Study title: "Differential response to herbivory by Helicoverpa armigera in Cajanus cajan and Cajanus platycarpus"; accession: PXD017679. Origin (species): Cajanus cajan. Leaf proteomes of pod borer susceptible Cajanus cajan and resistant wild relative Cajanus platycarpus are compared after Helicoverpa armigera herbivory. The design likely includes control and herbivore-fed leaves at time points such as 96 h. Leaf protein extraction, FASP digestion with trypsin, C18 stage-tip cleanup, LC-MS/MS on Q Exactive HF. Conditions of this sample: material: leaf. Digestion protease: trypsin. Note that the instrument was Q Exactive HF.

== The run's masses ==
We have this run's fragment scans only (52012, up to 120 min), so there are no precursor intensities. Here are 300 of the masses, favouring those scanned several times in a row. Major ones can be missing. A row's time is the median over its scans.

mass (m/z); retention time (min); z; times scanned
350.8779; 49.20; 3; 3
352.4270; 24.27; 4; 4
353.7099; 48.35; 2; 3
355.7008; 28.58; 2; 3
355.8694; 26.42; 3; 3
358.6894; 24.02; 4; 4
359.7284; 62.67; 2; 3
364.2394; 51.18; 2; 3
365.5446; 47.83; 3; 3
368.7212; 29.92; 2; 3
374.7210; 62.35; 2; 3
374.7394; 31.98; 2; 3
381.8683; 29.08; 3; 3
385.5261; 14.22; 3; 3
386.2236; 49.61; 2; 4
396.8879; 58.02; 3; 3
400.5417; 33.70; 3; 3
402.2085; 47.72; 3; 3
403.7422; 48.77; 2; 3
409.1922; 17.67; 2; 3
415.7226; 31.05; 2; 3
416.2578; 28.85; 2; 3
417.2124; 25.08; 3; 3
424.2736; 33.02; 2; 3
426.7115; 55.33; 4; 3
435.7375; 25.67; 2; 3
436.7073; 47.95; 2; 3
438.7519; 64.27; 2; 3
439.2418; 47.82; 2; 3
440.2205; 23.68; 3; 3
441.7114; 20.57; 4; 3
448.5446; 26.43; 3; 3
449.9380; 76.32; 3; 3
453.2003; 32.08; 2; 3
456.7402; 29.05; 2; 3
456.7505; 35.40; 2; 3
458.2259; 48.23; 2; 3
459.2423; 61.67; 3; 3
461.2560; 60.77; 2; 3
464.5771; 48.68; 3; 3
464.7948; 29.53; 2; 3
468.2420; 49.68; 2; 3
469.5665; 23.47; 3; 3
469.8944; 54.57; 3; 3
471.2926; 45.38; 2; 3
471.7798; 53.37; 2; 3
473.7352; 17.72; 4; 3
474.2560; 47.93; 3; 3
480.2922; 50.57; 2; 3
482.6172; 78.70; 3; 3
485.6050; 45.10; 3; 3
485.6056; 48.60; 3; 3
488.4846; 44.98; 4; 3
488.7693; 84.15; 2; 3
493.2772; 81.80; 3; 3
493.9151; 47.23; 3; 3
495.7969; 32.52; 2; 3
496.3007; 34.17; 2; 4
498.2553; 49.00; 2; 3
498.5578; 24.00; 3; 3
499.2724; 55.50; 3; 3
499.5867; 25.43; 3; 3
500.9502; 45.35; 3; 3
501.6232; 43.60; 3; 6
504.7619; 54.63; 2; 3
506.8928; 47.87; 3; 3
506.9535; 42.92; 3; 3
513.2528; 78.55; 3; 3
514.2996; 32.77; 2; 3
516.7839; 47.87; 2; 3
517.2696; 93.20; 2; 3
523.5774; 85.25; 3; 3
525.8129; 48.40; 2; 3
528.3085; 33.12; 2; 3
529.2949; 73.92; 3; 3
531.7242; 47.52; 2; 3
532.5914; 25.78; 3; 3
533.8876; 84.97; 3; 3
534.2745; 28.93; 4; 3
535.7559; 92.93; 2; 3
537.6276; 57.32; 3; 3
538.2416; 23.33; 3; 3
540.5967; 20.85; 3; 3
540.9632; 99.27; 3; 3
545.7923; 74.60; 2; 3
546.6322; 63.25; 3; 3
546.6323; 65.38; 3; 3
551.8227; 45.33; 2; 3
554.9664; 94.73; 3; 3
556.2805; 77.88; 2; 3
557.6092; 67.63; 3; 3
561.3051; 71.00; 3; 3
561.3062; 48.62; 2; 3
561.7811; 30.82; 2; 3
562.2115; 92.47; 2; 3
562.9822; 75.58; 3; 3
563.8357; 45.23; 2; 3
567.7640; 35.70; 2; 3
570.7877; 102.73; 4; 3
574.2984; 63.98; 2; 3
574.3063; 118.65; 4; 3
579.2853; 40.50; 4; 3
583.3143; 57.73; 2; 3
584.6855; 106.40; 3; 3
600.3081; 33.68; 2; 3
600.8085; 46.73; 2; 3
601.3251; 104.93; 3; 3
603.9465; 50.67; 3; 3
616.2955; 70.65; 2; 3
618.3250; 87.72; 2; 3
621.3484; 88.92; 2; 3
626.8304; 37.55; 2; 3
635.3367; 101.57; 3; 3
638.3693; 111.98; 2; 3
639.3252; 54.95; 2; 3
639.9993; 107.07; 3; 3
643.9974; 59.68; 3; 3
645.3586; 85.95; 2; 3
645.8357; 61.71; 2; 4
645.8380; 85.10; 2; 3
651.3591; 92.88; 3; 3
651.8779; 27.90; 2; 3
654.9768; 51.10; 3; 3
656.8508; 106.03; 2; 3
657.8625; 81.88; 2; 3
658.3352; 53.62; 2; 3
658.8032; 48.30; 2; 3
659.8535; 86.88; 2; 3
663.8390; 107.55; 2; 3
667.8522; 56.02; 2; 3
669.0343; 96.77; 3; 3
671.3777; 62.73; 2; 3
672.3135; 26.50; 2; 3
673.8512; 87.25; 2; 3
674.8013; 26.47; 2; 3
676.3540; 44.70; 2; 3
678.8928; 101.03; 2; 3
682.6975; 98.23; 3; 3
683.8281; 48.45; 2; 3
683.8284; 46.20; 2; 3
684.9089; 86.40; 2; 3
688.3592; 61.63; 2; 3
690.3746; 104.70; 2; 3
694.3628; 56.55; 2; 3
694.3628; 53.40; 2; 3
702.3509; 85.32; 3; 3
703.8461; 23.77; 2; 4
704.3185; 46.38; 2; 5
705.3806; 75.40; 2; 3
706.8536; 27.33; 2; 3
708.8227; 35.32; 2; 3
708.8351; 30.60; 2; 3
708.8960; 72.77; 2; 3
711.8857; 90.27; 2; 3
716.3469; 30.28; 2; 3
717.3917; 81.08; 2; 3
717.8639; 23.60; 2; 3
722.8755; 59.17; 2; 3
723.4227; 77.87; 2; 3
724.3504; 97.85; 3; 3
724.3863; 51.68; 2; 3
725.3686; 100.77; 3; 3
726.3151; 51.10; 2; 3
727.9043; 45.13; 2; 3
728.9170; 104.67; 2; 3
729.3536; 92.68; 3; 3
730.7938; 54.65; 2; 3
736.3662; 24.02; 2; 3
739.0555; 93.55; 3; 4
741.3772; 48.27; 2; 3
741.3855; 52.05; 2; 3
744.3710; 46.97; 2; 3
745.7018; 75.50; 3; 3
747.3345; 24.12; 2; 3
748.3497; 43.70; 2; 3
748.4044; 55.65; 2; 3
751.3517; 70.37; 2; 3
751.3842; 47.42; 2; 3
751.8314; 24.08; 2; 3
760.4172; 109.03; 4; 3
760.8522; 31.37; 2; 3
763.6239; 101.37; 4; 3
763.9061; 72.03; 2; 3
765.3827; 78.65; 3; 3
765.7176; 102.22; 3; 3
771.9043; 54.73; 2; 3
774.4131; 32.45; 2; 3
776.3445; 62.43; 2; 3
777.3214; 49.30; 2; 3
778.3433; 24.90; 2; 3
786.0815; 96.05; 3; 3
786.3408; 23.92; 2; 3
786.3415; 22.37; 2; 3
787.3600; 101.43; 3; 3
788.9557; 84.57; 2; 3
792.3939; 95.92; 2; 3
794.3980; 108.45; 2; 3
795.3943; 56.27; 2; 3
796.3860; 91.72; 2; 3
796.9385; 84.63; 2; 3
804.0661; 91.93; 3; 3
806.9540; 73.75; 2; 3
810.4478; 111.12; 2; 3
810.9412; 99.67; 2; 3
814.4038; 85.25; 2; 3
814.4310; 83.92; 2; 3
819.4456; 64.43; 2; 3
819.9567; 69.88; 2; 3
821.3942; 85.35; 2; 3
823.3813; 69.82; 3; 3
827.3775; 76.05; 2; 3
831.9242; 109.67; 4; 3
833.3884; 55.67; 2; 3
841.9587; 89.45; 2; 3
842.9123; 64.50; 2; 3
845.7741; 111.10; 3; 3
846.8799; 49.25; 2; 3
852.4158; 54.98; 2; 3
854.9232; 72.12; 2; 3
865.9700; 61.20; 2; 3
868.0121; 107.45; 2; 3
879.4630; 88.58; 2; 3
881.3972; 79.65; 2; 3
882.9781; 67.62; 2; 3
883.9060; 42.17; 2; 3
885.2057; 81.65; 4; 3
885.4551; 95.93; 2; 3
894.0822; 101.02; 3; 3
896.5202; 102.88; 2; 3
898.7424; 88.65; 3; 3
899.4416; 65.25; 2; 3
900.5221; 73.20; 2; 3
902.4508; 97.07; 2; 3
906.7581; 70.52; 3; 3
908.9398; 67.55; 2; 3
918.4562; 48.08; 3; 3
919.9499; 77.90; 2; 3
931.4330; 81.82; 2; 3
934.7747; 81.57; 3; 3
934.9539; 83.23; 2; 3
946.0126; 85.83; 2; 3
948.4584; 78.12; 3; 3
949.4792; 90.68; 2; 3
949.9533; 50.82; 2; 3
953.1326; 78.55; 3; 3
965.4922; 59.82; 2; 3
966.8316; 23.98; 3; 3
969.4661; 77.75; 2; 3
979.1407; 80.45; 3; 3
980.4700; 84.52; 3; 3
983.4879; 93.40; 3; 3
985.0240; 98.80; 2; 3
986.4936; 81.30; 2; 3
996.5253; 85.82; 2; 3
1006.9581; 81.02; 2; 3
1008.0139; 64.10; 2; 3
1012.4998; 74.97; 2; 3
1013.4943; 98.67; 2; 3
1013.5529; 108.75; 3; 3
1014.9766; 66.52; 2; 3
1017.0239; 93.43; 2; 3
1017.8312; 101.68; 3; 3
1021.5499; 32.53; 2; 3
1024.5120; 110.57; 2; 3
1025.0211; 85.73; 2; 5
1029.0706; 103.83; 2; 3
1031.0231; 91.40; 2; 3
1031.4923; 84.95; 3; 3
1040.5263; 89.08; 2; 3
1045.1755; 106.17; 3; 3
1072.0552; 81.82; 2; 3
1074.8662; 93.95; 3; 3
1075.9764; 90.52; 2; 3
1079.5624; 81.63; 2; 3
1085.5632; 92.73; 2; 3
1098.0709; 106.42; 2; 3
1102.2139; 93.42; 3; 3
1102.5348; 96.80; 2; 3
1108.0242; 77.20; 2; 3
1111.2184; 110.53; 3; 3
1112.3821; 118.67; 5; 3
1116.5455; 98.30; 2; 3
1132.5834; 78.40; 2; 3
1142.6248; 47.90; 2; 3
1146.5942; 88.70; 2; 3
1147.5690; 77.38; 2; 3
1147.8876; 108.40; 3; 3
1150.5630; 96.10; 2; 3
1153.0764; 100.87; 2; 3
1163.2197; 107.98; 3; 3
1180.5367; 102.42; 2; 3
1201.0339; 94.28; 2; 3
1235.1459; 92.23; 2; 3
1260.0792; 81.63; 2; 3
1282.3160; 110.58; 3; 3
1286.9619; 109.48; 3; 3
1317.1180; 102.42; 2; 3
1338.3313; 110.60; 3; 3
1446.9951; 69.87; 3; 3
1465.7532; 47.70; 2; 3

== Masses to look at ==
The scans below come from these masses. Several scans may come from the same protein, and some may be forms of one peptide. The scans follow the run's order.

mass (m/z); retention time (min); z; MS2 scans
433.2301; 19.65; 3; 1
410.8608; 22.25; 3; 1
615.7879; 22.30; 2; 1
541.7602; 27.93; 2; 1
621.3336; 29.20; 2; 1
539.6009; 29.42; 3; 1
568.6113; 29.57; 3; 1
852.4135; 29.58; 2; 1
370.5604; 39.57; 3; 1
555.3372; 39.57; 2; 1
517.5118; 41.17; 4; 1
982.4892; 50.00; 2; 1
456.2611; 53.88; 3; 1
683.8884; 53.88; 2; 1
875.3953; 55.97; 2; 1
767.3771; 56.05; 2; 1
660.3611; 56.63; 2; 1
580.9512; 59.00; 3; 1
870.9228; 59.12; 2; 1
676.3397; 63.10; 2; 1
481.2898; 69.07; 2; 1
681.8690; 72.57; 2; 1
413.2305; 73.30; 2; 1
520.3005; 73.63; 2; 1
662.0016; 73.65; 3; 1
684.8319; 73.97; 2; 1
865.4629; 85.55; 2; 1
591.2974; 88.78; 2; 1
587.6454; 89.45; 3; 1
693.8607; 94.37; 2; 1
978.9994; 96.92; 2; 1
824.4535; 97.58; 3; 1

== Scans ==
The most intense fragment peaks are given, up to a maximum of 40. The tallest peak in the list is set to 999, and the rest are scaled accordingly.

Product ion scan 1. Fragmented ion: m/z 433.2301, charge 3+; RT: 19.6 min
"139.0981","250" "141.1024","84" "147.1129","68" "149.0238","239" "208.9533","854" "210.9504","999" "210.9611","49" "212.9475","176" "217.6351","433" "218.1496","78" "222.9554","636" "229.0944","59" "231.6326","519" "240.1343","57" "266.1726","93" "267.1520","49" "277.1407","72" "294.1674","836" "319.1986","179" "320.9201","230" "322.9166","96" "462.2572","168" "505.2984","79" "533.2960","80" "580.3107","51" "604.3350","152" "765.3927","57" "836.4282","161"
Shortlist:
1. RHPAAANNFTAK: 0.99
Fragment assignments: 147.1129 [y(1)]; 218.1496 [y(2)]; 231.6326 [b(4)^2]; 240.1343 [int(PAA)]; 266.1726 [a(2)]; 267.1520 [b(5)^2]; 277.1407 [b(2)-NH3]; 294.1674 [b(2)]; 319.1986 [y(3)]; 462.2572 [b(4)]; 505.2984 [a(5)]; 533.2960 [b(5)]; 580.3107 [y(5)]; 604.3350 [b(6)]; 765.3927 [y(7)]; 836.4282 [y(8)]

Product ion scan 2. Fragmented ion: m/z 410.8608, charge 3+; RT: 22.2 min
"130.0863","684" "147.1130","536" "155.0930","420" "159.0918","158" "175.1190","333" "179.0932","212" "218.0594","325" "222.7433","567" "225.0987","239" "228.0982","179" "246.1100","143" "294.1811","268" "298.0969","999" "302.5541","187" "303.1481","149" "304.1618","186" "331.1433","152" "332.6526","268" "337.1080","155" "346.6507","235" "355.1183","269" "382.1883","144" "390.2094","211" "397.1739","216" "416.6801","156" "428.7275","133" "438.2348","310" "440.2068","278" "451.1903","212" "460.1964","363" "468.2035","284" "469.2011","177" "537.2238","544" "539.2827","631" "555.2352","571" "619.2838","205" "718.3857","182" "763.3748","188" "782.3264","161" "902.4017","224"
Shortlist:
1. HC(cam)GISHTGSFK: 0.99
Fragment assignments: 130.0863 [y(1)-NH3]; 147.1130 [y(1)]; 218.0594 [int(C(cam)G)]; 225.0987 [int(SH)]; 228.0982 [int(TGS-H2O)]; 246.1100 [int(TGS)]; 294.1811 [y(2)]; 298.0969 [b(2)]; 331.1433 [int(C(cam)GI)]; 337.1080 [b(3)-H2O]; 346.6507 [b(6)^2]; 355.1183 [b(3)]; 382.1883 [y(7)^2]; 397.1739 [b(7)^2]; 416.6801 [b(8)-H2O^2]; 438.2348 [y(4)]; 440.2068 [a(4)]; 460.1964 [b(9)-H2O^2]; 468.2035 [b(4)]; 469.2011 [b(9)^2]; 537.2238 [b(5)-H2O]; 539.2827 [y(5)]; 555.2352 [b(5)]; 763.3748 [y(7)]

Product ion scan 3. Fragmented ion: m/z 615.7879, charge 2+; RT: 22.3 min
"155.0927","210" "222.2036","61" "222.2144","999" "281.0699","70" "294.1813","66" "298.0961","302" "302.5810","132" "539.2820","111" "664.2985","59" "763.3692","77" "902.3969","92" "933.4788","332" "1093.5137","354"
Same neutral mass as scan 2, in a different charge state and at about the same time. Shared peaks include that scan's b(2), y(2), y(5) and y(7).
Shortlist:
1. HC(cam)GISHTGSFK: 0.99
Fragment assignments: 294.1813 [y(2)]; 298.0961 [b(2)]; 539.2820 [y(5)]; 763.3692 [y(7)]; 933.4788 [y(9)]; 1093.5137 [y(10)]

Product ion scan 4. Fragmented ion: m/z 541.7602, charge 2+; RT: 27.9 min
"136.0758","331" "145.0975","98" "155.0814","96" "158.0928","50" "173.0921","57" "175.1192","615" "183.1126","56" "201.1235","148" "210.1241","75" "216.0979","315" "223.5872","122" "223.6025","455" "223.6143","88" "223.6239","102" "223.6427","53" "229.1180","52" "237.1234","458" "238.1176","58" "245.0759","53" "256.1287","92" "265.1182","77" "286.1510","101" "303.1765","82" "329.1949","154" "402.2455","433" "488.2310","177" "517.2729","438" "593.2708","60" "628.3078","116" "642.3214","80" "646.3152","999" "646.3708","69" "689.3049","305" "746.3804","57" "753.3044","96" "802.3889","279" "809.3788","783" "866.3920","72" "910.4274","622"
Shortlist:
1. ATTYEDVQR: 0.99
Fragment assignments: 136.0758 [immonium Y]; 145.0975 [a(2)]; 155.0814 [b(2)-H2O]; 158.0928 [y(1)-NH3]; 173.0921 [b(2)]; 175.1192 [y(1)]; 237.1234 [int(TY-CO)]; 245.0759 [int(ED)]; 256.1287 [b(3)-H2O]; 265.1182 [int(TY)]; 286.1510 [y(2)-NH3]; 303.1765 [y(2)]; 402.2455 [y(3)]; 517.2729 [y(4)]; 628.3078 [y(5)-H2O]; 646.3152 [y(5)]; 809.3788 [y(6)]; 910.4274 [y(7)]

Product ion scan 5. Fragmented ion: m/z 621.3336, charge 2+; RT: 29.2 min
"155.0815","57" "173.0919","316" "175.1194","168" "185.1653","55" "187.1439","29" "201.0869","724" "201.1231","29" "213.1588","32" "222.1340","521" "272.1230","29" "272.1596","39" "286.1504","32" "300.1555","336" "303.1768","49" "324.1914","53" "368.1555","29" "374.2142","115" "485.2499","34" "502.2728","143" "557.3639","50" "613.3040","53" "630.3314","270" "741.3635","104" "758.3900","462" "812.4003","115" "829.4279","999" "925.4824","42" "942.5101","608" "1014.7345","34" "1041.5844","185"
Shortlist:
1. AEVLAQQQAQR: 0.99
Fragment assignments: 173.0919 [a(2)]; 175.1194 [y(1)]; 185.1653 [int(VL-CO)]; 201.0869 [b(2)]; 213.1588 [int(VL)]; 272.1596 [a(3)]; 286.1504 [y(2)-NH3]; 300.1555 [b(3)]; 303.1768 [y(2)]; 374.2142 [y(3)]; 485.2499 [y(4)-NH3]; 502.2728 [y(4)]; 613.3040 [y(5)-NH3]; 630.3314 [y(5)]; 741.3635 [y(6)-NH3]; 758.3900 [y(6)]; 812.4003 [y(7)-NH3]; 829.4279 [y(7)]; 925.4824 [y(8)-NH3]; 942.5101 [y(8)]; 1041.5844 [y(9)]

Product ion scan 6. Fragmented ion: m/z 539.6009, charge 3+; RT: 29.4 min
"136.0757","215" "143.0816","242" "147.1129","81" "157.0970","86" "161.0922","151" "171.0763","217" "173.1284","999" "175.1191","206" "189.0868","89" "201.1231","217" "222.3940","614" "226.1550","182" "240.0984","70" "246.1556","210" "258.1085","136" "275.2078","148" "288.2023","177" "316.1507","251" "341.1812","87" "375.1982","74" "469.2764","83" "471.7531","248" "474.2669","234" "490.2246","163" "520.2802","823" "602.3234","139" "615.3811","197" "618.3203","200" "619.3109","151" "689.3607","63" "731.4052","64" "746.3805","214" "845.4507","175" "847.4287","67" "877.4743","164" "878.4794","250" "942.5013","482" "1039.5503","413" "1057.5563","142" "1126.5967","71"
Shortlist:
1. STSSQSPPNIKDEAR: 0.99
Fragment assignments: 161.0922 [a(2)]; 171.0763 [b(2)-H2O]; 175.1191 [y(1)]; 189.0868 [b(2)]; 246.1556 [y(2)]; 258.1085 [b(3)-H2O]; 375.1982 [y(3)]; 471.7531 [y(8)^2]; 490.2246 [y(4)]; 520.2802 [y(9)^2]; 618.3203 [y(5)]; 619.3109 [y(11)-NH3^2]; 731.4052 [y(6)]; 845.4507 [y(7)]; 942.5013 [y(8)]; 1039.5503 [y(9)]

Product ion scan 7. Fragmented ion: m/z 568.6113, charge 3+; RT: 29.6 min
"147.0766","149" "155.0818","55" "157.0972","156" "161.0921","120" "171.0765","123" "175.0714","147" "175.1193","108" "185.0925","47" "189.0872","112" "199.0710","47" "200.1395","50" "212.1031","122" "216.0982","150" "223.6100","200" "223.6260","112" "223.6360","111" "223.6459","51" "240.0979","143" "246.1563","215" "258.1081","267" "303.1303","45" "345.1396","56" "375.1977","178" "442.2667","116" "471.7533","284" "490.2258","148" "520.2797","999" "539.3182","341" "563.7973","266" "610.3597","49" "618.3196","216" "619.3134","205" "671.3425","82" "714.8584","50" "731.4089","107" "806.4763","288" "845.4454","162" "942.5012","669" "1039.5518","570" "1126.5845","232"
Relative to scan 6, the neutral mass is about 87.03 Da heavier. The peaks in common include scan 6's y(4), y(5), y(6), y(7), y(8), y(8)^2, y(9) and y(9)^2.
Shortlist:
1. SSTSSQSPPNIKDEAR: 0.99
Fragment assignments: 147.0766 [a(2)]; 157.0972 [int(SP-CO)]; 161.0921 [int(ST-CO)]; 171.0765 [int(ST-H2O)]; 175.0714 [b(2)]; 175.1193 [y(1)]; 185.0925 [int(SP)]; 189.0872 [int(ST)]; 212.1031 [int(PN)]; 216.0982 [int(SQ)]; 246.1563 [y(2)]; 258.1081 [b(3)-H2O]; 303.1303 [int(SSQ)]; 345.1396 [b(4)-H2O]; 375.1977 [y(3)]; 471.7533 [y(8)^2]; 490.2258 [y(4)]; 520.2797 [y(9)^2]; 563.7973 [y(10)^2]; 618.3196 [y(5)]; 619.3134 [y(11)-NH3^2]; 671.3425 [y(12)^2]; 714.8584 [y(13)^2]; 731.4089 [y(6)]; 845.4454 [y(7)]; 942.5012 [y(8)]; 1039.5518 [y(9)]; 1126.5845 [y(10)]

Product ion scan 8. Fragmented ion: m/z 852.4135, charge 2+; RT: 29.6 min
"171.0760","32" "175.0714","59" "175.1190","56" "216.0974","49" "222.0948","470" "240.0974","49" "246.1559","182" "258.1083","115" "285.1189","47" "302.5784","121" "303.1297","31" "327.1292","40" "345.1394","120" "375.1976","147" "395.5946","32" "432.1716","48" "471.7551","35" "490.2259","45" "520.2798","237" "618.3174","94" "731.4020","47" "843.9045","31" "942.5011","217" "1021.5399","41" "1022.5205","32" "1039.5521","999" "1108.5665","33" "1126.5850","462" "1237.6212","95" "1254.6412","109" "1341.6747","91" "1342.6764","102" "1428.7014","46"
Same neutral mass as scan 7, at another charge and at about the same time. Recurring here: scan 7's y(4), y(5), y(6), y(8), y(8)^2, y(9), y(9)^2 and y(10).
Shortlist:
1. SSTSSQSPPNIKDEAR: 0.99
Fragment assignments: 175.0714 [b(2)]; 175.1190 [y(1)]; 216.0974 [int(SQ)]; 246.1559 [y(2)]; 258.1083 [b(3)-H2O]; 285.1189 [int(SSQ-H2O)]; 303.1297 [int(SSQ)]; 345.1394 [b(4)-H2O]; 375.1976 [y(3)]; 432.1716 [b(5)-H2O]; 471.7551 [y(8)^2]; 490.2259 [y(4)]; 520.2798 [y(9)^2]; 618.3174 [y(5)]; 731.4020 [y(6)]; 843.9045 [prec-NH3^2]; 942.5011 [y(8)]; 1021.5399 [y(9)-H2O]; 1022.5205 [y(9)-NH3]; 1039.5521 [y(9)]; 1108.5665 [y(10)-H2O]; 1126.5850 [y(10)]; 1237.6212 [y(11)-NH3]; 1254.6412 [y(11)]; 1341.6747 [y(12)]; 1342.6764 [y(12)+i]; 1428.7014 [y(13)]

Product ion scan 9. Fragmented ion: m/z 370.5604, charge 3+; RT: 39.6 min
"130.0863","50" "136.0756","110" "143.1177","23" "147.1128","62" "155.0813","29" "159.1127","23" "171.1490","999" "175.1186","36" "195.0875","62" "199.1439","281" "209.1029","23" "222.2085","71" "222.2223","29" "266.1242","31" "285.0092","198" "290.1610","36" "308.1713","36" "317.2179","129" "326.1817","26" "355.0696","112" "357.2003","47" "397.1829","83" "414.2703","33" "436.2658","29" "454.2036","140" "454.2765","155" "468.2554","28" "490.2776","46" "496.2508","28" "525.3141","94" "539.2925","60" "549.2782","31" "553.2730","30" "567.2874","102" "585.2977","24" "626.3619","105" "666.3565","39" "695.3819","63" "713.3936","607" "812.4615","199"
Shortlist:
1. VVVVSTAHGLK: 0.99
Fragment assignments: 130.0863 [y(1)-NH3]; 147.1128 [y(1)]; 159.1127 [y(3)^2]; 171.1490 [a(2)]; 195.0875 [int(HG)]; 199.1439 [b(2)]; 209.1029 [int(AH)]; 266.1242 [int(AHG)]; 308.1713 [int(HGL)]; 317.2179 [y(3)]; 357.2003 [y(7)^2]; 397.1829 [int(STAH)]; 436.2658 [y(4)-H2O]; 454.2765 [y(4)]; 525.3141 [y(5)]; 626.3619 [y(6)]; 695.3819 [y(7)-H2O]; 713.3936 [y(7)]; 812.4615 [y(8)]

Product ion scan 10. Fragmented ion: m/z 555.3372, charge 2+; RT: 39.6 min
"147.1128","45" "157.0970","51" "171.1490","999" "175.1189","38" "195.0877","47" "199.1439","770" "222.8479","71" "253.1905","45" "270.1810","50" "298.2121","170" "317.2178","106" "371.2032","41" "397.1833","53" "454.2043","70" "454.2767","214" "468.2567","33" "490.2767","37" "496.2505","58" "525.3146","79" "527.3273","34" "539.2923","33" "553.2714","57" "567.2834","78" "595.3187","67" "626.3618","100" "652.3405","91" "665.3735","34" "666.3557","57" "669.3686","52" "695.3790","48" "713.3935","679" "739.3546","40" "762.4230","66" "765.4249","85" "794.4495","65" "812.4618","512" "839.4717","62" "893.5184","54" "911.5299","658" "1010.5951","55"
Same neutral mass as scan 9, in a different charge state and at about the same time. Recurring here: that scan's b(2), y(1), y(3), y(4), y(5), y(6), y(7) and y(8).
Shortlist:
1. VVVVSTAHGLK: 0.99
Fragment assignments: 147.1128 [y(1)]; 171.1490 [a(2)]; 195.0877 [int(HG)]; 199.1439 [b(2)]; 298.2121 [b(3)]; 317.2178 [y(3)]; 397.1833 [int(STAH)]; 454.2767 [y(4)]; 525.3146 [y(5)]; 626.3618 [y(6)]; 695.3790 [y(7)-H2O]; 713.3935 [y(7)]; 794.4495 [y(8)-H2O]; 812.4618 [y(8)]; 893.5184 [y(9)-H2O]; 911.5299 [y(9)]; 1010.5951 [y(10)]

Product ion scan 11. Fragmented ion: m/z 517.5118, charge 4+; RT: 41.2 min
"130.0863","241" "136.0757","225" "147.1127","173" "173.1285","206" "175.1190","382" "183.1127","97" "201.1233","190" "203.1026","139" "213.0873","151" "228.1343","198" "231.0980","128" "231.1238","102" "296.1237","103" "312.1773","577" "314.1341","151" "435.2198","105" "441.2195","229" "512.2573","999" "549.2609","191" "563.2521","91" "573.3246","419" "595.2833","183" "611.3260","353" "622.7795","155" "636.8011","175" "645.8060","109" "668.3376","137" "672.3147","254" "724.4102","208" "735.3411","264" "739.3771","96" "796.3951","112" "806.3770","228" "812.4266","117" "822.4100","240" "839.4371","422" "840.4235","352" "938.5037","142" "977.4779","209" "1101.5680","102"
Shortlist:
1. VTEENKHQYVDLVAEHR: 0.99
Fragment assignments: 136.0757 [immonium Y]; 173.1285 [a(2)]; 175.1190 [y(1)]; 183.1127 [b(2)-H2O]; 201.1233 [b(2)]; 203.1026 [int(TE-CO)]; 213.0873 [int(TE-H2O)]; 231.0980 [int(TE)]; 312.1773 [y(2)]; 441.2195 [y(3)]; 512.2573 [y(4)]; 611.3260 [y(5)]; 672.3147 [b(11)^2]; 724.4102 [y(6)]; 739.3771 [y(12)-NH3^2]; 796.3951 [y(13)-NH3^2]; 822.4100 [y(7)-NH3]; 839.4371 [y(7)]; 938.5037 [y(8)]; 1101.5680 [y(9)]
Looks chimeric with: GGLAWNSSNK (2+), giving 147.1127 [y(1)]; 228.1343 [b(3)]; 435.2198 [y(4)]; 549.2609 [y(5)]; 735.3411 [y(6)]; 806.3770 [y(7)]

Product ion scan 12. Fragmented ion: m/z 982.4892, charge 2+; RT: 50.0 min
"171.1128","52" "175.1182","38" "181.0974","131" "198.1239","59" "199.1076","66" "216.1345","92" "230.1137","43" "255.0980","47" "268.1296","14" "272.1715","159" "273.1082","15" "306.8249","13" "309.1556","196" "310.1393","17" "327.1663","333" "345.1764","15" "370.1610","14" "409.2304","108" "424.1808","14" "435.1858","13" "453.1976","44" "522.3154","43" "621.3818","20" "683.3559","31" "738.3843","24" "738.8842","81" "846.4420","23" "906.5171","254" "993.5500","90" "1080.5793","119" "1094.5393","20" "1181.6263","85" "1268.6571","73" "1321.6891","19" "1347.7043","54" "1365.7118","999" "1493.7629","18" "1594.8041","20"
Shortlist:
1. (ac)-TEPTQPSTSSPSTVIHPR: 0.99
Fragment assignments: 171.1128 [int(PT-CO)]; 175.1182 [y(1)]; 181.0974 [int(PT-H2O)]; 199.1076 [int(PT)]; 230.1137 [int(TQ)]; 255.0980 [b(2)-H2O]; 272.1715 [y(2)]; 273.1082 [b(2)]; 309.1556 [int(PTQ-H2O)]; 327.1663 [int(PTQ)]; 370.1610 [b(3)]; 409.2304 [y(3)]; 453.1976 [b(4)-H2O]; 522.3154 [y(4)]; 621.3818 [y(5)]; 683.3559 [y(13)^2]; 738.3843 [y(14)-H2O^2]; 846.4420 [y(16)^2]; 906.5171 [y(8)]; 993.5500 [y(9)]; 1080.5793 [y(10)]; 1181.6263 [y(11)]; 1268.6571 [y(12)]; 1347.7043 [y(13)-H2O]; 1365.7118 [y(13)]; 1493.7629 [y(14)]; 1594.8041 [y(15)]

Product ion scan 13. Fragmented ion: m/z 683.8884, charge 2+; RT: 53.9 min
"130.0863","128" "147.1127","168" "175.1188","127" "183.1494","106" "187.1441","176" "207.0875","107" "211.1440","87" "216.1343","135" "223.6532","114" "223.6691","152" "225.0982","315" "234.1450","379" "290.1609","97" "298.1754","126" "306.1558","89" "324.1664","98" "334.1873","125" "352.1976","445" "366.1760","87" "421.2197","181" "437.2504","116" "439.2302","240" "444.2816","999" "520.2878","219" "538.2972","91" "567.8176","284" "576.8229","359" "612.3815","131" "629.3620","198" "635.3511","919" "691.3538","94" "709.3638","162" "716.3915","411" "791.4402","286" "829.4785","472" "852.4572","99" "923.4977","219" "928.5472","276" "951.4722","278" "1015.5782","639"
Shortlist:
1. TLHSVLSGGAPLSK: 0.99
Fragment assignments: 130.0863 [y(1)-NH3]; 147.1127 [y(1)]; 183.1494 [int(PL-CO)]; 187.1441 [a(2)]; 207.0875 [int(HS-H2O)]; 211.1440 [int(PL)]; 216.1343 [y(2)-H2O]; 225.0982 [int(HS)]; 234.1450 [y(2)]; 298.1754 [int(PLS)]; 306.1558 [int(HSV-H2O)]; 324.1664 [int(HSV)]; 334.1873 [b(3)-H2O]; 352.1976 [b(3)]; 421.2197 [b(4)-H2O]; 437.2504 [int(LHSV)]; 439.2302 [b(4)]; 444.2816 [y(4)]; 520.2878 [b(5)-H2O]; 538.2972 [b(5)]; 567.8176 [y(12)-H2O^2]; 576.8229 [y(12)^2]; 629.3620 [y(7)]; 716.3915 [y(8)]; 829.4785 [y(9)]; 852.4572 [b(9)]; 923.4977 [b(10)]; 928.5472 [y(10)]; 1015.5782 [y(11)]

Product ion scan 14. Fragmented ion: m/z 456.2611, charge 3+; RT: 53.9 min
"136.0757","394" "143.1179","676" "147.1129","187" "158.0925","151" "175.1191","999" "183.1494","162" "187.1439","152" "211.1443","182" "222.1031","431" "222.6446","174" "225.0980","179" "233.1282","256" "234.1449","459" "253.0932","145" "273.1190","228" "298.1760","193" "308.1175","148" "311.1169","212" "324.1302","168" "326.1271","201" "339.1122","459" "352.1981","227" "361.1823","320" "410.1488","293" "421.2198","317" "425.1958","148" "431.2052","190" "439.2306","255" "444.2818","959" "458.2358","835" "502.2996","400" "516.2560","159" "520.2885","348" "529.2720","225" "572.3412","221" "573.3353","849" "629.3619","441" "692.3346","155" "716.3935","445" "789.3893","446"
Same neutral mass as scan 13, at another charge and at about the same time. Recurring here: scan 13's b(3), b(4), y(1), y(2), y(4), y(7) and y(8).
Shortlist:
1. TLHSVLSGGAPLSK: 0.99
Fragment assignments: 147.1129 [y(1)]; 187.1439 [a(2)]; 222.6446 [y(4)^2]; 234.1449 [y(2)]; 273.1190 [int(SGGA)]; 298.1760 [int(PLS)]; 352.1981 [b(3)]; 421.2198 [b(4)-H2O]; 439.2306 [b(4)]; 444.2818 [y(4)]; 520.2885 [b(5)-H2O]; 572.3412 [y(6)]; 629.3619 [y(7)]; 716.3935 [y(8)]

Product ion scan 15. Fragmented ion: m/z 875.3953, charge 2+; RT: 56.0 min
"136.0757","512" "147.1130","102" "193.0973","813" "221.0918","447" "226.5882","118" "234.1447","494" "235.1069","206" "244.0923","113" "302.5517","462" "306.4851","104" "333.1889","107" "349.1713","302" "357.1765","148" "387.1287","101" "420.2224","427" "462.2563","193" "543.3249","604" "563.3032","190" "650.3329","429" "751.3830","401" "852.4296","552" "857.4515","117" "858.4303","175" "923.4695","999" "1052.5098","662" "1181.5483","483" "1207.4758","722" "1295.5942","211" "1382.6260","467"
Shortlist:
1. GYFSNEEATTSTLDSK: 0.99
Fragment assignments: 136.0757 [immonium Y]; 147.1130 [y(1)]; 193.0973 [a(2)]; 221.0918 [b(2)]; 234.1447 [y(2)]; 235.1069 [int(FS)]; 244.0923 [int(NE)]; 349.1713 [y(3)]; 462.2563 [y(4)]; 563.3032 [y(5)]; 650.3329 [y(6)]; 751.3830 [y(7)]; 852.4296 [y(8)]; 923.4695 [y(9)]; 1052.5098 [y(10)]; 1181.5483 [y(11)]; 1295.5942 [y(12)]; 1382.6260 [y(13)]

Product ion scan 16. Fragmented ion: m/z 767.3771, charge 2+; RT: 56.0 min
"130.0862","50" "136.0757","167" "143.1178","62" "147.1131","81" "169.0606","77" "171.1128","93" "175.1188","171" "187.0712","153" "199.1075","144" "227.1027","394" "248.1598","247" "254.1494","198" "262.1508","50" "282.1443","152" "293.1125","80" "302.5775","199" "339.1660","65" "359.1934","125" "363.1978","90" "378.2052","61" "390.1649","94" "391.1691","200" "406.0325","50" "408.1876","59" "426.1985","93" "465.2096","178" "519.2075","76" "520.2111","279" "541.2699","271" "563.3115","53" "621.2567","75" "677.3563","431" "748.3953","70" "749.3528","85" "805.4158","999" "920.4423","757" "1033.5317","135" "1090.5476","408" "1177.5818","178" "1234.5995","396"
Shortlist:
1. EGIGSGLDGAGGSITSR: 0.99
Fragment assignments: 143.1178 [int(GI-CO)]; 169.0606 [b(2)-H2O]; 171.1128 [int(GI)]; 175.1188 [y(1)]; 187.0712 [b(2)]; 262.1508 [y(2)]; 282.1443 [b(3)-H2O]; 339.1660 [b(4)-H2O]; 359.1934 [int(GSIT)]; 363.1978 [y(3)]; 426.1985 [b(5)-H2O]; 563.3115 [y(5)]; 677.3563 [y(7)]; 748.3953 [y(8)]; 805.4158 [y(9)]; 920.4423 [y(10)]; 1033.5317 [y(11)]; 1090.5476 [y(12)]; 1177.5818 [y(13)]; 1234.5995 [y(14)]

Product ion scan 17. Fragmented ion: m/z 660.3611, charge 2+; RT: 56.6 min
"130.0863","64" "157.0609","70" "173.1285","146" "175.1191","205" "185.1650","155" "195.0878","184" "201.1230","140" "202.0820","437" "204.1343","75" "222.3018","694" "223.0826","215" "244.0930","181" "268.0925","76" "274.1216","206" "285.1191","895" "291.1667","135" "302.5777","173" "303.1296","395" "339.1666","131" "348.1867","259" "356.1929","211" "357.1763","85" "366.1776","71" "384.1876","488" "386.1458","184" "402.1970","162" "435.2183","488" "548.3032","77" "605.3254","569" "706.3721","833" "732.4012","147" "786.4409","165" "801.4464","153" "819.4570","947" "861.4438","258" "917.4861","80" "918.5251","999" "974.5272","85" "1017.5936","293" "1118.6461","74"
Shortlist:
1. SNTVVLTGLSGSGK: 0.99
Fragment assignments: 130.0863 [y(1)-NH3]; 173.1285 [int(TV-CO)]; 201.1230 [int(TV)]; 202.0820 [b(2)]; 204.1343 [y(2)]; 285.1191 [b(3)-H2O]; 291.1667 [y(3)]; 303.1296 [b(3)]; 348.1867 [y(4)]; 384.1876 [b(4)-H2O]; 402.1970 [b(4)]; 435.2183 [y(5)]; 548.3032 [y(6)]; 605.3254 [y(7)]; 706.3721 [y(8)]; 801.4464 [y(9)-H2O]; 819.4570 [y(9)]; 918.5251 [y(10)]; 1017.5936 [y(11)]; 1118.6461 [y(12)]
Looks chimeric with: MAAAIETAVTQGR (2+), giving 175.1191 [y(1)]; 274.1216 [b(3)]; 732.4012 [y(7)]; 861.4438 [y(8)]; 974.5272 [y(9)]

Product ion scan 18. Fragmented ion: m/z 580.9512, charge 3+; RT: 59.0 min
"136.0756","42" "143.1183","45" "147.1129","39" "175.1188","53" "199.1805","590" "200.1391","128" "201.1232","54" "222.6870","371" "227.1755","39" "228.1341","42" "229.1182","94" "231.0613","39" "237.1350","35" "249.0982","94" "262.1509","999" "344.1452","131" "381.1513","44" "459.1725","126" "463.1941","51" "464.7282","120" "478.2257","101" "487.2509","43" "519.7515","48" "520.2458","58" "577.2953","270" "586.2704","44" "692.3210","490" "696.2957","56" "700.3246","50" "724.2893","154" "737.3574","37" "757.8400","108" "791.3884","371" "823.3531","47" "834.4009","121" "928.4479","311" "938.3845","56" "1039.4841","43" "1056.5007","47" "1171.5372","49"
Shortlist:
1. LIDDLDQHVDVTDSR: 0.99
Fragment assignments: 175.1188 [y(1)]; 199.1805 [a(2)]; 201.1232 [int(VT)]; 227.1755 [b(2)]; 229.1182 [int(ID)]; 231.0613 [int(DD)]; 237.1350 [int(HV)]; 262.1509 [y(2)]; 344.1452 [int(IDD)]; 381.1513 [int(DQH)]; 459.1725 [int(DDLD)]; 464.7282 [y(8)^2]; 478.2257 [y(4)]; 519.7515 [y(9)-H2O^2]; 520.2458 [y(9)-NH3^2]; 577.2953 [y(5)]; 586.2704 [y(10)^2]; 692.3210 [y(6)]; 700.3246 [y(12)^2]; 757.8400 [y(13)^2]; 791.3884 [y(7)]; 928.4479 [y(8)]; 1039.4841 [y(9)-NH3]; 1056.5007 [y(9)]; 1171.5372 [y(10)]

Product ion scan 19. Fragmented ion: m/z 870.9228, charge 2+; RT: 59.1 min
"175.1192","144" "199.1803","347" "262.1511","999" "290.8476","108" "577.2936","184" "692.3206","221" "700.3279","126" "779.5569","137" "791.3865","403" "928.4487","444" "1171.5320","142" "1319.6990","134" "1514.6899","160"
The same neutral mass as scan 18, at another charge and at about the same time. Recurring here: scan 18's y(1), y(2), y(5), y(6), y(7), y(8), y(10) and y(12)^2.
Shortlist:
1. LIDDLDQHVDVTDSR: 0.99
Fragment assignments: 175.1192 [y(1)]; 199.1803 [a(2)]; 262.1511 [y(2)]; 577.2936 [y(5)]; 692.3206 [y(6)]; 700.3279 [y(12)^2]; 791.3865 [y(7)]; 928.4487 [y(8)]; 1171.5320 [y(10)]

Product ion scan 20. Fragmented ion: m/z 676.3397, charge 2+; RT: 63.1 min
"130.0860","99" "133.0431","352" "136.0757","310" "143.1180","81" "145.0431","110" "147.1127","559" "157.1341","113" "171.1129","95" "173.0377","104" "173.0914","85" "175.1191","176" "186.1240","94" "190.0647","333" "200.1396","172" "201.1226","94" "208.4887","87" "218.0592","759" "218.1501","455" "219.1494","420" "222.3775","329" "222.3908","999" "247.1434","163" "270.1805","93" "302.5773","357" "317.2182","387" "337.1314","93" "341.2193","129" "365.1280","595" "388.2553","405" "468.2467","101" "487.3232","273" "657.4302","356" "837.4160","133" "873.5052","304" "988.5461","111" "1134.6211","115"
Shortlist:
1. C(cam)GFNSEGIVAVAK: 0.99
Fragment assignments: 130.0860 [y(1)-NH3]; 133.0431 [a(1)]; 143.1180 [int(GI-CO)]; 147.1127 [y(1)]; 171.1129 [int(GI)]; 190.0647 [a(2)]; 200.1396 [y(2)-H2O]; 201.1226 [y(2)-NH3]; 218.0592 [b(2)]; 218.1501 [y(2)]; 270.1805 [int(GIV)]; 317.2182 [y(3)]; 337.1314 [a(3)]; 341.2193 [int(GIVA)]; 365.1280 [b(3)]; 388.2553 [y(4)]; 487.3232 [y(5)]; 657.4302 [y(7)]; 873.5052 [y(9)]; 1134.6211 [y(11)]

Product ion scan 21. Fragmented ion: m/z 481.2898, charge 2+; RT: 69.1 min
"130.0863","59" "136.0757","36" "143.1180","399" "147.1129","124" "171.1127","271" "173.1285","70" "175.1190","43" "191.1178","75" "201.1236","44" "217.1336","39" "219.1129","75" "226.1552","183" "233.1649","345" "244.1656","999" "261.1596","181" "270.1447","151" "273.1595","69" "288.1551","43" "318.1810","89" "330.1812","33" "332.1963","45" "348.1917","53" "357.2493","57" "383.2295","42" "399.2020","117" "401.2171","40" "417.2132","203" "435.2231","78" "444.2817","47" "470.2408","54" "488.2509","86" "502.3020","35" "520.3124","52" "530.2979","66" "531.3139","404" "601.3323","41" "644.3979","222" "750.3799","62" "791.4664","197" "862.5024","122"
Shortlist:
1. VAFISSIPK: 0.99
Fragment assignments: 130.0863 [y(1)-NH3]; 143.1180 [a(2)]; 147.1129 [y(1)]; 171.1127 [b(2)]; 173.1285 [int(IS-CO)]; 191.1178 [int(AF-CO)]; 201.1236 [int(IS)]; 219.1129 [int(AF)]; 226.1552 [y(2)-H2O]; 233.1649 [int(FI-CO)]; 244.1656 [y(2)]; 261.1596 [int(FI)]; 270.1447 [int(ISS-H2O)]; 288.1551 [int(ISS)]; 318.1810 [b(3)]; 330.1812 [int(FIS-H2O)]; 332.1963 [int(AFI)]; 348.1917 [int(FIS)]; 357.2493 [y(3)]; 435.2231 [int(FISS)]; 444.2817 [y(4)]; 531.3139 [y(5)]; 644.3979 [y(6)]; 791.4664 [y(7)]; 862.5024 [y(8)]

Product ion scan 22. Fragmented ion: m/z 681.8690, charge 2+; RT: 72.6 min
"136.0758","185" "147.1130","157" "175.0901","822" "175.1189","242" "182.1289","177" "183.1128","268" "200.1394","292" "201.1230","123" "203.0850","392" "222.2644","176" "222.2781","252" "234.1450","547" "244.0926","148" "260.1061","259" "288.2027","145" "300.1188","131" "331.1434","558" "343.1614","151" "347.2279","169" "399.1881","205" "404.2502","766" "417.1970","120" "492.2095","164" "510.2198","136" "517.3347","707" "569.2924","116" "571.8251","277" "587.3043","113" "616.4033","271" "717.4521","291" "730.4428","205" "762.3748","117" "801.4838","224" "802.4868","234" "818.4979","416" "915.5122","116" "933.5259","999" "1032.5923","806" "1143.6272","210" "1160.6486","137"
Shortlist: unassigned

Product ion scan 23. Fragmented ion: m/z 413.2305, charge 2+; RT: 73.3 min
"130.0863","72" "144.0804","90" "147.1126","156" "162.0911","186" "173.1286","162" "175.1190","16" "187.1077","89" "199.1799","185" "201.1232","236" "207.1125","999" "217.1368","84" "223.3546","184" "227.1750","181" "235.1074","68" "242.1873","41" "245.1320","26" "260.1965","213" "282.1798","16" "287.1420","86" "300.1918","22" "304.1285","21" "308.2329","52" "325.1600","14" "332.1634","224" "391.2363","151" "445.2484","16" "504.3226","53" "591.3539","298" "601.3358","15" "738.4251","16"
Shortlist:
1. SFSLMLK: 0.99
Fragment assignments: 130.0863 [y(1)-NH3]; 147.1126 [y(1)]; 173.1286 [int(SL-CO)]; 201.1232 [int(SL)]; 207.1125 [a(2)]; 217.1368 [int(LM-CO)]; 235.1074 [b(2)]; 242.1873 [y(2)-H2O]; 245.1320 [int(LM)]; 260.1965 [y(2)]; 304.1285 [b(3)-H2O]; 332.1634 [int(SLM)]; 391.2363 [y(3)]; 445.2484 [int(SLML)]; 504.3226 [y(4)]; 591.3539 [y(5)]; 738.4251 [y(6)]

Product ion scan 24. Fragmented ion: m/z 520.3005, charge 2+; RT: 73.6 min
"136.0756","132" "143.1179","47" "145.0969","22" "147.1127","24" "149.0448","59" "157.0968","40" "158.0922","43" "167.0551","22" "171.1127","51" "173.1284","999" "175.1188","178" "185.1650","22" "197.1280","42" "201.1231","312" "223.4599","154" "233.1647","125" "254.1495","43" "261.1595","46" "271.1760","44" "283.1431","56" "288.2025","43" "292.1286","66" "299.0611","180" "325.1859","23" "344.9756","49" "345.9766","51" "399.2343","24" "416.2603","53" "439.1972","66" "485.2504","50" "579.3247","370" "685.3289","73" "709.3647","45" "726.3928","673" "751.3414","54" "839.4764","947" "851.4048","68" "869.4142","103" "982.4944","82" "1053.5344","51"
Shortlist:
1. TVIFYQLR: 0.99
Fragment assignments: 136.0756 [immonium Y]; 158.0922 [y(1)-NH3]; 173.1284 [a(2)]; 175.1188 [y(1)]; 201.1231 [b(2)]; 233.1647 [int(IF-CO)]; 261.1595 [int(IF)]; 271.1760 [y(2)-NH3]; 288.2025 [y(2)]; 292.1286 [int(YQ)]; 399.2343 [y(3)-NH3]; 416.2603 [y(3)]; 439.1972 [int(FYQ)]; 579.3247 [y(4)]; 709.3647 [y(5)-NH3]; 726.3928 [y(5)]; 839.4764 [y(6)]

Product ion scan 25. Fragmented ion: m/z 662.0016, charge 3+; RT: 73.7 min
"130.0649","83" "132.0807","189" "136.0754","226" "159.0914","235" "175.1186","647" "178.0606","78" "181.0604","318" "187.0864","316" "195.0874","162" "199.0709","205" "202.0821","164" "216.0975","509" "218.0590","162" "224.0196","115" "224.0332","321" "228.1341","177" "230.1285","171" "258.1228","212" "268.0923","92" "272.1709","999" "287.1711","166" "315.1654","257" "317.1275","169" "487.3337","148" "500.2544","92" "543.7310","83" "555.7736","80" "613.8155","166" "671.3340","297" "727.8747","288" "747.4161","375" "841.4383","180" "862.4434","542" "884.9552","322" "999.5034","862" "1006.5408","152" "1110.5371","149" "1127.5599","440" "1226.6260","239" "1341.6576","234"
Shortlist:
1. SQSGGLLDVQHDMEALKR: 0.99
Fragment assignments: 175.1186 [y(1)]; 199.0709 [b(2)-NH3]; 202.0821 [int(SGG)]; 216.0975 [b(2)]; 228.1341 [int(VQ)]; 315.1654 [int(SGGL)]; 487.3337 [y(4)]; 500.2544 [y(8)^2]; 555.7736 [y(9)-NH3^2]; 613.8155 [y(10)^2]; 671.3340 [y(11)^2]; 727.8747 [y(12)^2]; 747.4161 [y(6)]; 841.4383 [y(15)^2]; 862.4434 [y(7)]; 884.9552 [y(16)^2]; 999.5034 [y(8)]; 1110.5371 [y(9)-NH3]; 1127.5599 [y(9)]; 1226.6260 [y(10)]; 1341.6576 [y(11)]

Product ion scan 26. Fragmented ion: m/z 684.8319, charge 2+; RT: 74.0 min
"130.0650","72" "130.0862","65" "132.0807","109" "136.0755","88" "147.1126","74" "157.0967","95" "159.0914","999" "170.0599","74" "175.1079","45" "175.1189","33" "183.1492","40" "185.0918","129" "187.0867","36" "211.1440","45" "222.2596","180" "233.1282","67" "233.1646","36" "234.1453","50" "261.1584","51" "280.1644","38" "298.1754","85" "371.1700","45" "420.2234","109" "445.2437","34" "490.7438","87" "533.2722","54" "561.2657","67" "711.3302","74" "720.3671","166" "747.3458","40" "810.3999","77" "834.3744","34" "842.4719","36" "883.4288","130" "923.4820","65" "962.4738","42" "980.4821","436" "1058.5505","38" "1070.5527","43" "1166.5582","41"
Shortlist:
1. TTWPYGSGVWSK: 0.99
Fragment assignments: 130.0862 [y(1)-NH3]; 136.0755 [immonium Y]; 147.1126 [y(1)]; 157.0967 [int(GV)]; 159.0914 [immonium W]; 175.1079 [a(2)]; 185.0918 [b(2)-H2O]; 234.1453 [y(2)]; 371.1700 [b(3)-H2O]; 420.2234 [y(3)]; 490.7438 [y(9)^2]; 561.2657 [int(PYGSGV)]; 720.3671 [y(7)]; 883.4288 [y(8)]; 962.4738 [y(9)-H2O]; 980.4821 [y(9)]; 1166.5582 [y(10)]

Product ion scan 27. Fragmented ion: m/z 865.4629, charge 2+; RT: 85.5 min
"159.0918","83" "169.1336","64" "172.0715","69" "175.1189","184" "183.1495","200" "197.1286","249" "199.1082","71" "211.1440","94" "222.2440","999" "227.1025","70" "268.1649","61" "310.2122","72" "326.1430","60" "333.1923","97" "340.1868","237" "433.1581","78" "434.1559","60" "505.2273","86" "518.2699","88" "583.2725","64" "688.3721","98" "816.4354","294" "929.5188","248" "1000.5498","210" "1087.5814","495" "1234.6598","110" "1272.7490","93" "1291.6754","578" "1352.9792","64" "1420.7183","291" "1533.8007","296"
Shortlist:
1. VPLEGFSALQGISGAQR: 0.99
Fragment assignments: 169.1336 [a(2)]; 175.1189 [y(1)]; 183.1495 [int(PL-CO)]; 197.1286 [b(2)]; 211.1440 [int(PL)]; 310.2122 [b(3)]; 340.1868 [int(PLE)]; 518.2699 [y(5)]; 688.3721 [y(7)]; 816.4354 [y(8)]; 929.5188 [y(9)]; 1000.5498 [y(10)]; 1087.5814 [y(11)]; 1234.6598 [y(12)]; 1291.6754 [y(13)]; 1420.7183 [y(14)]; 1533.8007 [y(15)]

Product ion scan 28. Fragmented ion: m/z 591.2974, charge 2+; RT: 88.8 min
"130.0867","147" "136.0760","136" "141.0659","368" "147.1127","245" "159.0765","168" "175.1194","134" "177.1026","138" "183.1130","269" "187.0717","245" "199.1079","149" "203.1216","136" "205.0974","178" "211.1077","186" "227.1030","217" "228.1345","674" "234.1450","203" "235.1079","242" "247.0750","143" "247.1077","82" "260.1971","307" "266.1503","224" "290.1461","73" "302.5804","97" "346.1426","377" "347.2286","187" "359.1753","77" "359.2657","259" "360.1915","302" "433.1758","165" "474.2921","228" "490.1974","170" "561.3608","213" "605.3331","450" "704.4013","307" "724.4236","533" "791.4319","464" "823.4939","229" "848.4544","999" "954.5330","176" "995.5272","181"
Shortlist:
1. ADFGSVMDVLK: 0.99
Fragment assignments: 130.0867 [y(1)-NH3]; 147.1127 [y(1)]; 159.0765 [a(2)]; 187.0717 [b(2)]; 260.1971 [y(2)]; 346.1426 [int(VMD)]; 359.2657 [y(3)]; 433.1758 [int(SVMD)]; 474.2921 [y(4)]; 605.3331 [y(5)]; 704.4013 [y(6)]; 791.4319 [y(7)]; 848.4544 [y(8)]; 995.5272 [y(9)]
Looks chimeric with: LNMVYTLLSK (2+), giving 228.1345 [b(2)]; 234.1450 [y(2)]; 347.2286 [y(3)]; 359.1753 [b(3)]; 561.3608 [y(5)]; 724.4236 [y(6)]; 823.4939 [y(7)]; 954.5330 [y(8)]

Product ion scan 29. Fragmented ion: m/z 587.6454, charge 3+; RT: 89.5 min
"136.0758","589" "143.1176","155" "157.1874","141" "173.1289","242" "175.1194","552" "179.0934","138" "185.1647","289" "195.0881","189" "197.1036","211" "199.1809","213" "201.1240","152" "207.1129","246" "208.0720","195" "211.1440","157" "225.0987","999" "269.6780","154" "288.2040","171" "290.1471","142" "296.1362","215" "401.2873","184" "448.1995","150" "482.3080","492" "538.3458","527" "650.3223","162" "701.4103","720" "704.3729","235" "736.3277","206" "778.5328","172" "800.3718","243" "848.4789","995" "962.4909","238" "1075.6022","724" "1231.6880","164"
Shortlist:
1. SHASFGVGGIFYHILR: 0.99
Fragment assignments: 136.0758 [immonium Y]; 175.1194 [y(1)]; 197.1036 [a(2)]; 225.0987 [b(2)]; 269.6780 [y(4)^2]; 288.2040 [y(2)]; 296.1362 [b(3)]; 401.2873 [y(3)]; 448.1995 [int(FYH)]; 538.3458 [y(4)]; 701.4103 [y(5)]; 800.3718 [b(9)]; 848.4789 [y(6)]; 1075.6022 [y(9)]; 1231.6880 [y(11)]

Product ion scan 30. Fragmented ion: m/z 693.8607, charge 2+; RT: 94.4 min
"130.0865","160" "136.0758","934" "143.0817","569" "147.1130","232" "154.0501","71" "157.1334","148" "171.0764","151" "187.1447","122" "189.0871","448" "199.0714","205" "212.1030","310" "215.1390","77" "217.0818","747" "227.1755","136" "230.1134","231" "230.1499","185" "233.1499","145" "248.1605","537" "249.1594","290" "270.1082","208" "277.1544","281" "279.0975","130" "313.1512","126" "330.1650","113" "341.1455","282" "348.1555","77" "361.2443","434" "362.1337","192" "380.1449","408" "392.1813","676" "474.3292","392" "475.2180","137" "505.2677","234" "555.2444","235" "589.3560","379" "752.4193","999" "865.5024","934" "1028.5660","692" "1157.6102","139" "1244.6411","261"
Shortlist:
1. AASEYLYDLLTK: 0.99
Fragment assignments: 130.0865 [y(1)-NH3]; 136.0758 [immonium Y]; 143.0817 [b(2)]; 147.1130 [y(1)]; 187.1447 [int(LT-CO)]; 189.0871 [int(SE-CO)]; 199.0714 [int(SE-H2O)]; 212.1030 [b(3)-H2O]; 215.1390 [int(LT)]; 217.0818 [int(SE)]; 227.1755 [int(LL)]; 230.1134 [b(3)]; 230.1499 [y(2)-H2O]; 248.1605 [y(2)]; 249.1594 [int(YL-CO)]; 277.1544 [int(YL)]; 279.0975 [int(YD)]; 341.1455 [b(4)-H2O]; 361.2443 [y(3)]; 362.1337 [int(SEY-H2O)]; 380.1449 [int(SEY)]; 392.1813 [int(LYD)]; 474.3292 [y(4)]; 505.2677 [int(LYDL)]; 555.2444 [int(YLYD)]; 589.3560 [y(5)]; 752.4193 [y(6)]; 865.5024 [y(7)]; 1028.5660 [y(8)]; 1157.6102 [y(9)]; 1244.6411 [y(10)]

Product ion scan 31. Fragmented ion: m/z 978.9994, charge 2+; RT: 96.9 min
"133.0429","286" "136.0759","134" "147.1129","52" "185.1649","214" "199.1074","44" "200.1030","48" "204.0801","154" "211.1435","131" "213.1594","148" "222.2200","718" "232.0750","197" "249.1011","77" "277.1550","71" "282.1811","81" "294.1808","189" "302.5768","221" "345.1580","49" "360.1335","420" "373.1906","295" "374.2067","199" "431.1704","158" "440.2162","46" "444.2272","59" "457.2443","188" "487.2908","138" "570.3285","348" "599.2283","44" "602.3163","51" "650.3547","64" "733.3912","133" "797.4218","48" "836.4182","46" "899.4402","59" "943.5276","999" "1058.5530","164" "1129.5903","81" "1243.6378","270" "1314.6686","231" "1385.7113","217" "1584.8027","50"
Shortlist:
1. LVC(cam)AQAANADPLYLYFK: 0.99
Fragment assignments: 133.0429 [immonium C(cam)]; 136.0759 [immonium Y]; 147.1129 [y(1)]; 185.1649 [a(2)]; 200.1030 [int(AQ)]; 204.0801 [int(C(cam)A-CO)]; 211.1435 [int(PL)]; 213.1594 [b(2)]; 232.0750 [int(C(cam)A)]; 277.1550 [y(2)-NH3]; 294.1808 [y(2)]; 360.1335 [int(C(cam)AQ)]; 373.1906 [b(3)]; 374.2067 [int(PLY)]; 431.1704 [int(C(cam)AQA)]; 440.2162 [y(3)-NH3]; 444.2272 [b(4)]; 457.2443 [y(3)]; 487.2908 [int(PLYL)]; 570.3285 [y(4)]; 650.3547 [int(PLYLY)]; 733.3912 [y(5)]; 797.4218 [int(PLYLYF)]; 899.4402 [b(9)]; 943.5276 [y(7)]; 1058.5530 [y(8)]; 1129.5903 [y(9)]; 1243.6378 [y(10)]; 1314.6686 [y(11)]; 1385.7113 [y(12)]; 1584.8027 [y(14)]

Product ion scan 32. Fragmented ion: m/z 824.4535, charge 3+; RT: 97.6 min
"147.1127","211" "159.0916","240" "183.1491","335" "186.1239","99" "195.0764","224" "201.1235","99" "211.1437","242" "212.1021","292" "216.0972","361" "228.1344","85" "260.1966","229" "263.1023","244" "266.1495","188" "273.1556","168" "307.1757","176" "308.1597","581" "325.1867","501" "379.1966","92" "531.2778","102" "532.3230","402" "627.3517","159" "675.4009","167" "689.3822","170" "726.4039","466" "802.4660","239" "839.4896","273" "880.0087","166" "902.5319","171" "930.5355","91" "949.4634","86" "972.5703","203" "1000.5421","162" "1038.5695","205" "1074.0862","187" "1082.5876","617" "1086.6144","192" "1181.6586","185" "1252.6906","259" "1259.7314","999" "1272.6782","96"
Shortlist:
1. NPLASETGGLSGKPLFNLSTNILK: 0.90
Fragment assignments: 147.1127 [y(1)]; 183.1491 [int(PL-CO)]; 186.1239 [int(GK)]; 195.0764 [b(2)-NH3]; 201.1235 [int(LS)]; 211.1437 [int(PL)]; 212.1021 [b(2)]; 216.0972 [int(TN)]; 228.1344 [int(NL)]; 260.1966 [y(2)]; 273.1556 [int(SGK)]; 307.1757 [b(3)-H2O]; 308.1597 [b(3)-NH3]; 325.1867 [b(3)]; 379.1966 [b(4)-NH3]; 675.4009 [y(6)]; 880.0087 [y(17)^2]; 902.5319 [y(8)]; 930.5355 [y(18)^2]; 1038.5695 [y(20)^2]; 1074.0862 [y(21)^2]; 1259.7314 [y(11)]

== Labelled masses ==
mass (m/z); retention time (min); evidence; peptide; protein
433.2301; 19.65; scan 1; RHPAAANNFTAK; threonine synthase (A0A151SS51)
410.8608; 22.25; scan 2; HC(cam)GISHTGSFK; threonine synthase (A0A151SS51)
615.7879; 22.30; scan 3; HC(cam)GISHTGSFK; threonine synthase (A0A151SS51)
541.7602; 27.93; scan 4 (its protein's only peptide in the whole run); ATTYEDVQR; Uncharacterized protein (A0A151QX14) (rests on one peptide)
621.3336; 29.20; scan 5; AEVLAQQQAQR; HECT-type E3 ubiquitin transferase (A0A151T9X6)
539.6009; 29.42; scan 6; STSSQSPPNIKDEAR; threonine synthase (A0A151SS51)
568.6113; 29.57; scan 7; SSTSSQSPPNIKDEAR; threonine synthase (A0A151SS51)
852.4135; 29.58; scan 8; SSTSSQSPPNIKDEAR; threonine synthase (A0A151SS51)
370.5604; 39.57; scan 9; VVVVSTAHGLK; threonine synthase (A0A151SS51)
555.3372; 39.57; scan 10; VVVVSTAHGLK; threonine synthase (A0A151SS51)
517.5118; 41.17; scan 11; VTEENKHQYVDLVAEHR; HECT-type E3 ubiquitin transferase (A0A151T9X6)
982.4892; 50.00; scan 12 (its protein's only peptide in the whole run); (ac)-TEPTQPSTSSPSTVIHPR; TBCC domain-containing protein 1 (A0A151TU54) (rests on one peptide)
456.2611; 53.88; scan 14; TLHSVLSGGAPLSK; 4-coumarate--CoA ligase-like 5 (A0A151TDX8)
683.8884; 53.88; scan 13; TLHSVLSGGAPLSK; 4-coumarate--CoA ligase-like 5 (A0A151TDX8)
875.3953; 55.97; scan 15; GYFSNEEATTSTLDSK; 4-coumarate--CoA ligase-like 5 (A0A151TDX8)
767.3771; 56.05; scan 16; EGIGSGLDGAGGSITSR; HECT-type E3 ubiquitin transferase (A0A151T9X6)
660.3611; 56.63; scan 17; SNTVVLTGLSGSGK; Signal recognition particle receptor subunit beta (A0A151TGI2)
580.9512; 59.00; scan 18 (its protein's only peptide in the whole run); LIDDLDQHVDVTDSR; Syntaxin-51 (A0A151SXH0) (rests on one peptide)
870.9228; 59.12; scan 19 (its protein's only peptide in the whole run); LIDDLDQHVDVTDSR; Syntaxin-51 (A0A151SXH0) (rests on one peptide)
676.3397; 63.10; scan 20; C(cam)GFNSEGIVAVAK; Dihydroorotate dehydrogenase (quinone), mitochondrial (A0A151TQ97)
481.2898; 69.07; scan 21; VAFISSIPK; 4-coumarate--CoA ligase-like 5 (A0A151TDX8)
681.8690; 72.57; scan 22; unknown; -
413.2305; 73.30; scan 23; SFSLMLK; HECT-type E3 ubiquitin transferase (A0A151T9X6)
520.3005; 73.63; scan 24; TVIFYQLR; Signal recognition particle receptor subunit beta (A0A151TGI2)
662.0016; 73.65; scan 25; SQSGGLLDVQHDMEALKR; a variant or close relative of threonine synthase (A0A151SS51)
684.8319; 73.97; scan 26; TTWPYGSGVWSK; threonine synthase (A0A151SS51)
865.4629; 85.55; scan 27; VPLEGFSALQGISGAQR; HECT-type E3 ubiquitin transferase (A0A151T9X6)
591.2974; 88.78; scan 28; ADFGSVMDVLK; threonine synthase (A0A151SS51)
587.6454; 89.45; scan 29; SHASFGVGGIFYHILR; HECT-type E3 ubiquitin transferase (A0A151T9X6)
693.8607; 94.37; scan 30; AASEYLYDLLTK; Signal recognition particle receptor subunit beta (A0A151TGI2)
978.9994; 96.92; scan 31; LVC(cam)AQAANADPLYLYFK; a variant or close relative of threonine synthase (A0A151SS51)
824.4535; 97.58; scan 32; NPLASETGGLSGKPLFNLSTNILK; Dihydroorotate dehydrogenase (quinone), mitochondrial (A0A151TQ97)

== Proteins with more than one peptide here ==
- Scans 1, 2, 3, 6, 7, 8, 9, 10, 25, 26, 28 and 31: 9 peptides of threonine synthase (KK1_003844, A0A151SS51) or of its close relatives.
- Scans 5, 11, 16, 23, 27 and 29: 6 peptides of HECT-type E3 ubiquitin transferase (KK1_018439, A0A151T9X6). These scans cover residues 132-147, 833-843, 929-945, 1464-1470, 1687-1703 and 1795-1811 of its 1863 residues.
- Scans 13, 14, 15 and 21: 3 peptides of 4-coumarate--CoA ligase-like 5 (KK1_011469, A0A151TDX8). These scans cover residues 310-323, 455-470 and 570-578 of its 597 residues.
- Scans 17, 24 and 30: 3 peptides of Signal recognition particle receptor subunit beta (KK1_012433, A0A151TGI2). These scans cover residues 55-76 and 150-161 of its 259 residues.
- Scans 20 and 32: 2 peptides of Dihydroorotate dehydrogenase (quinone), mitochondrial (KK1_008420, A0A151TQ97). These scans cover residues 187-199 and 337-360 of its 437 residues.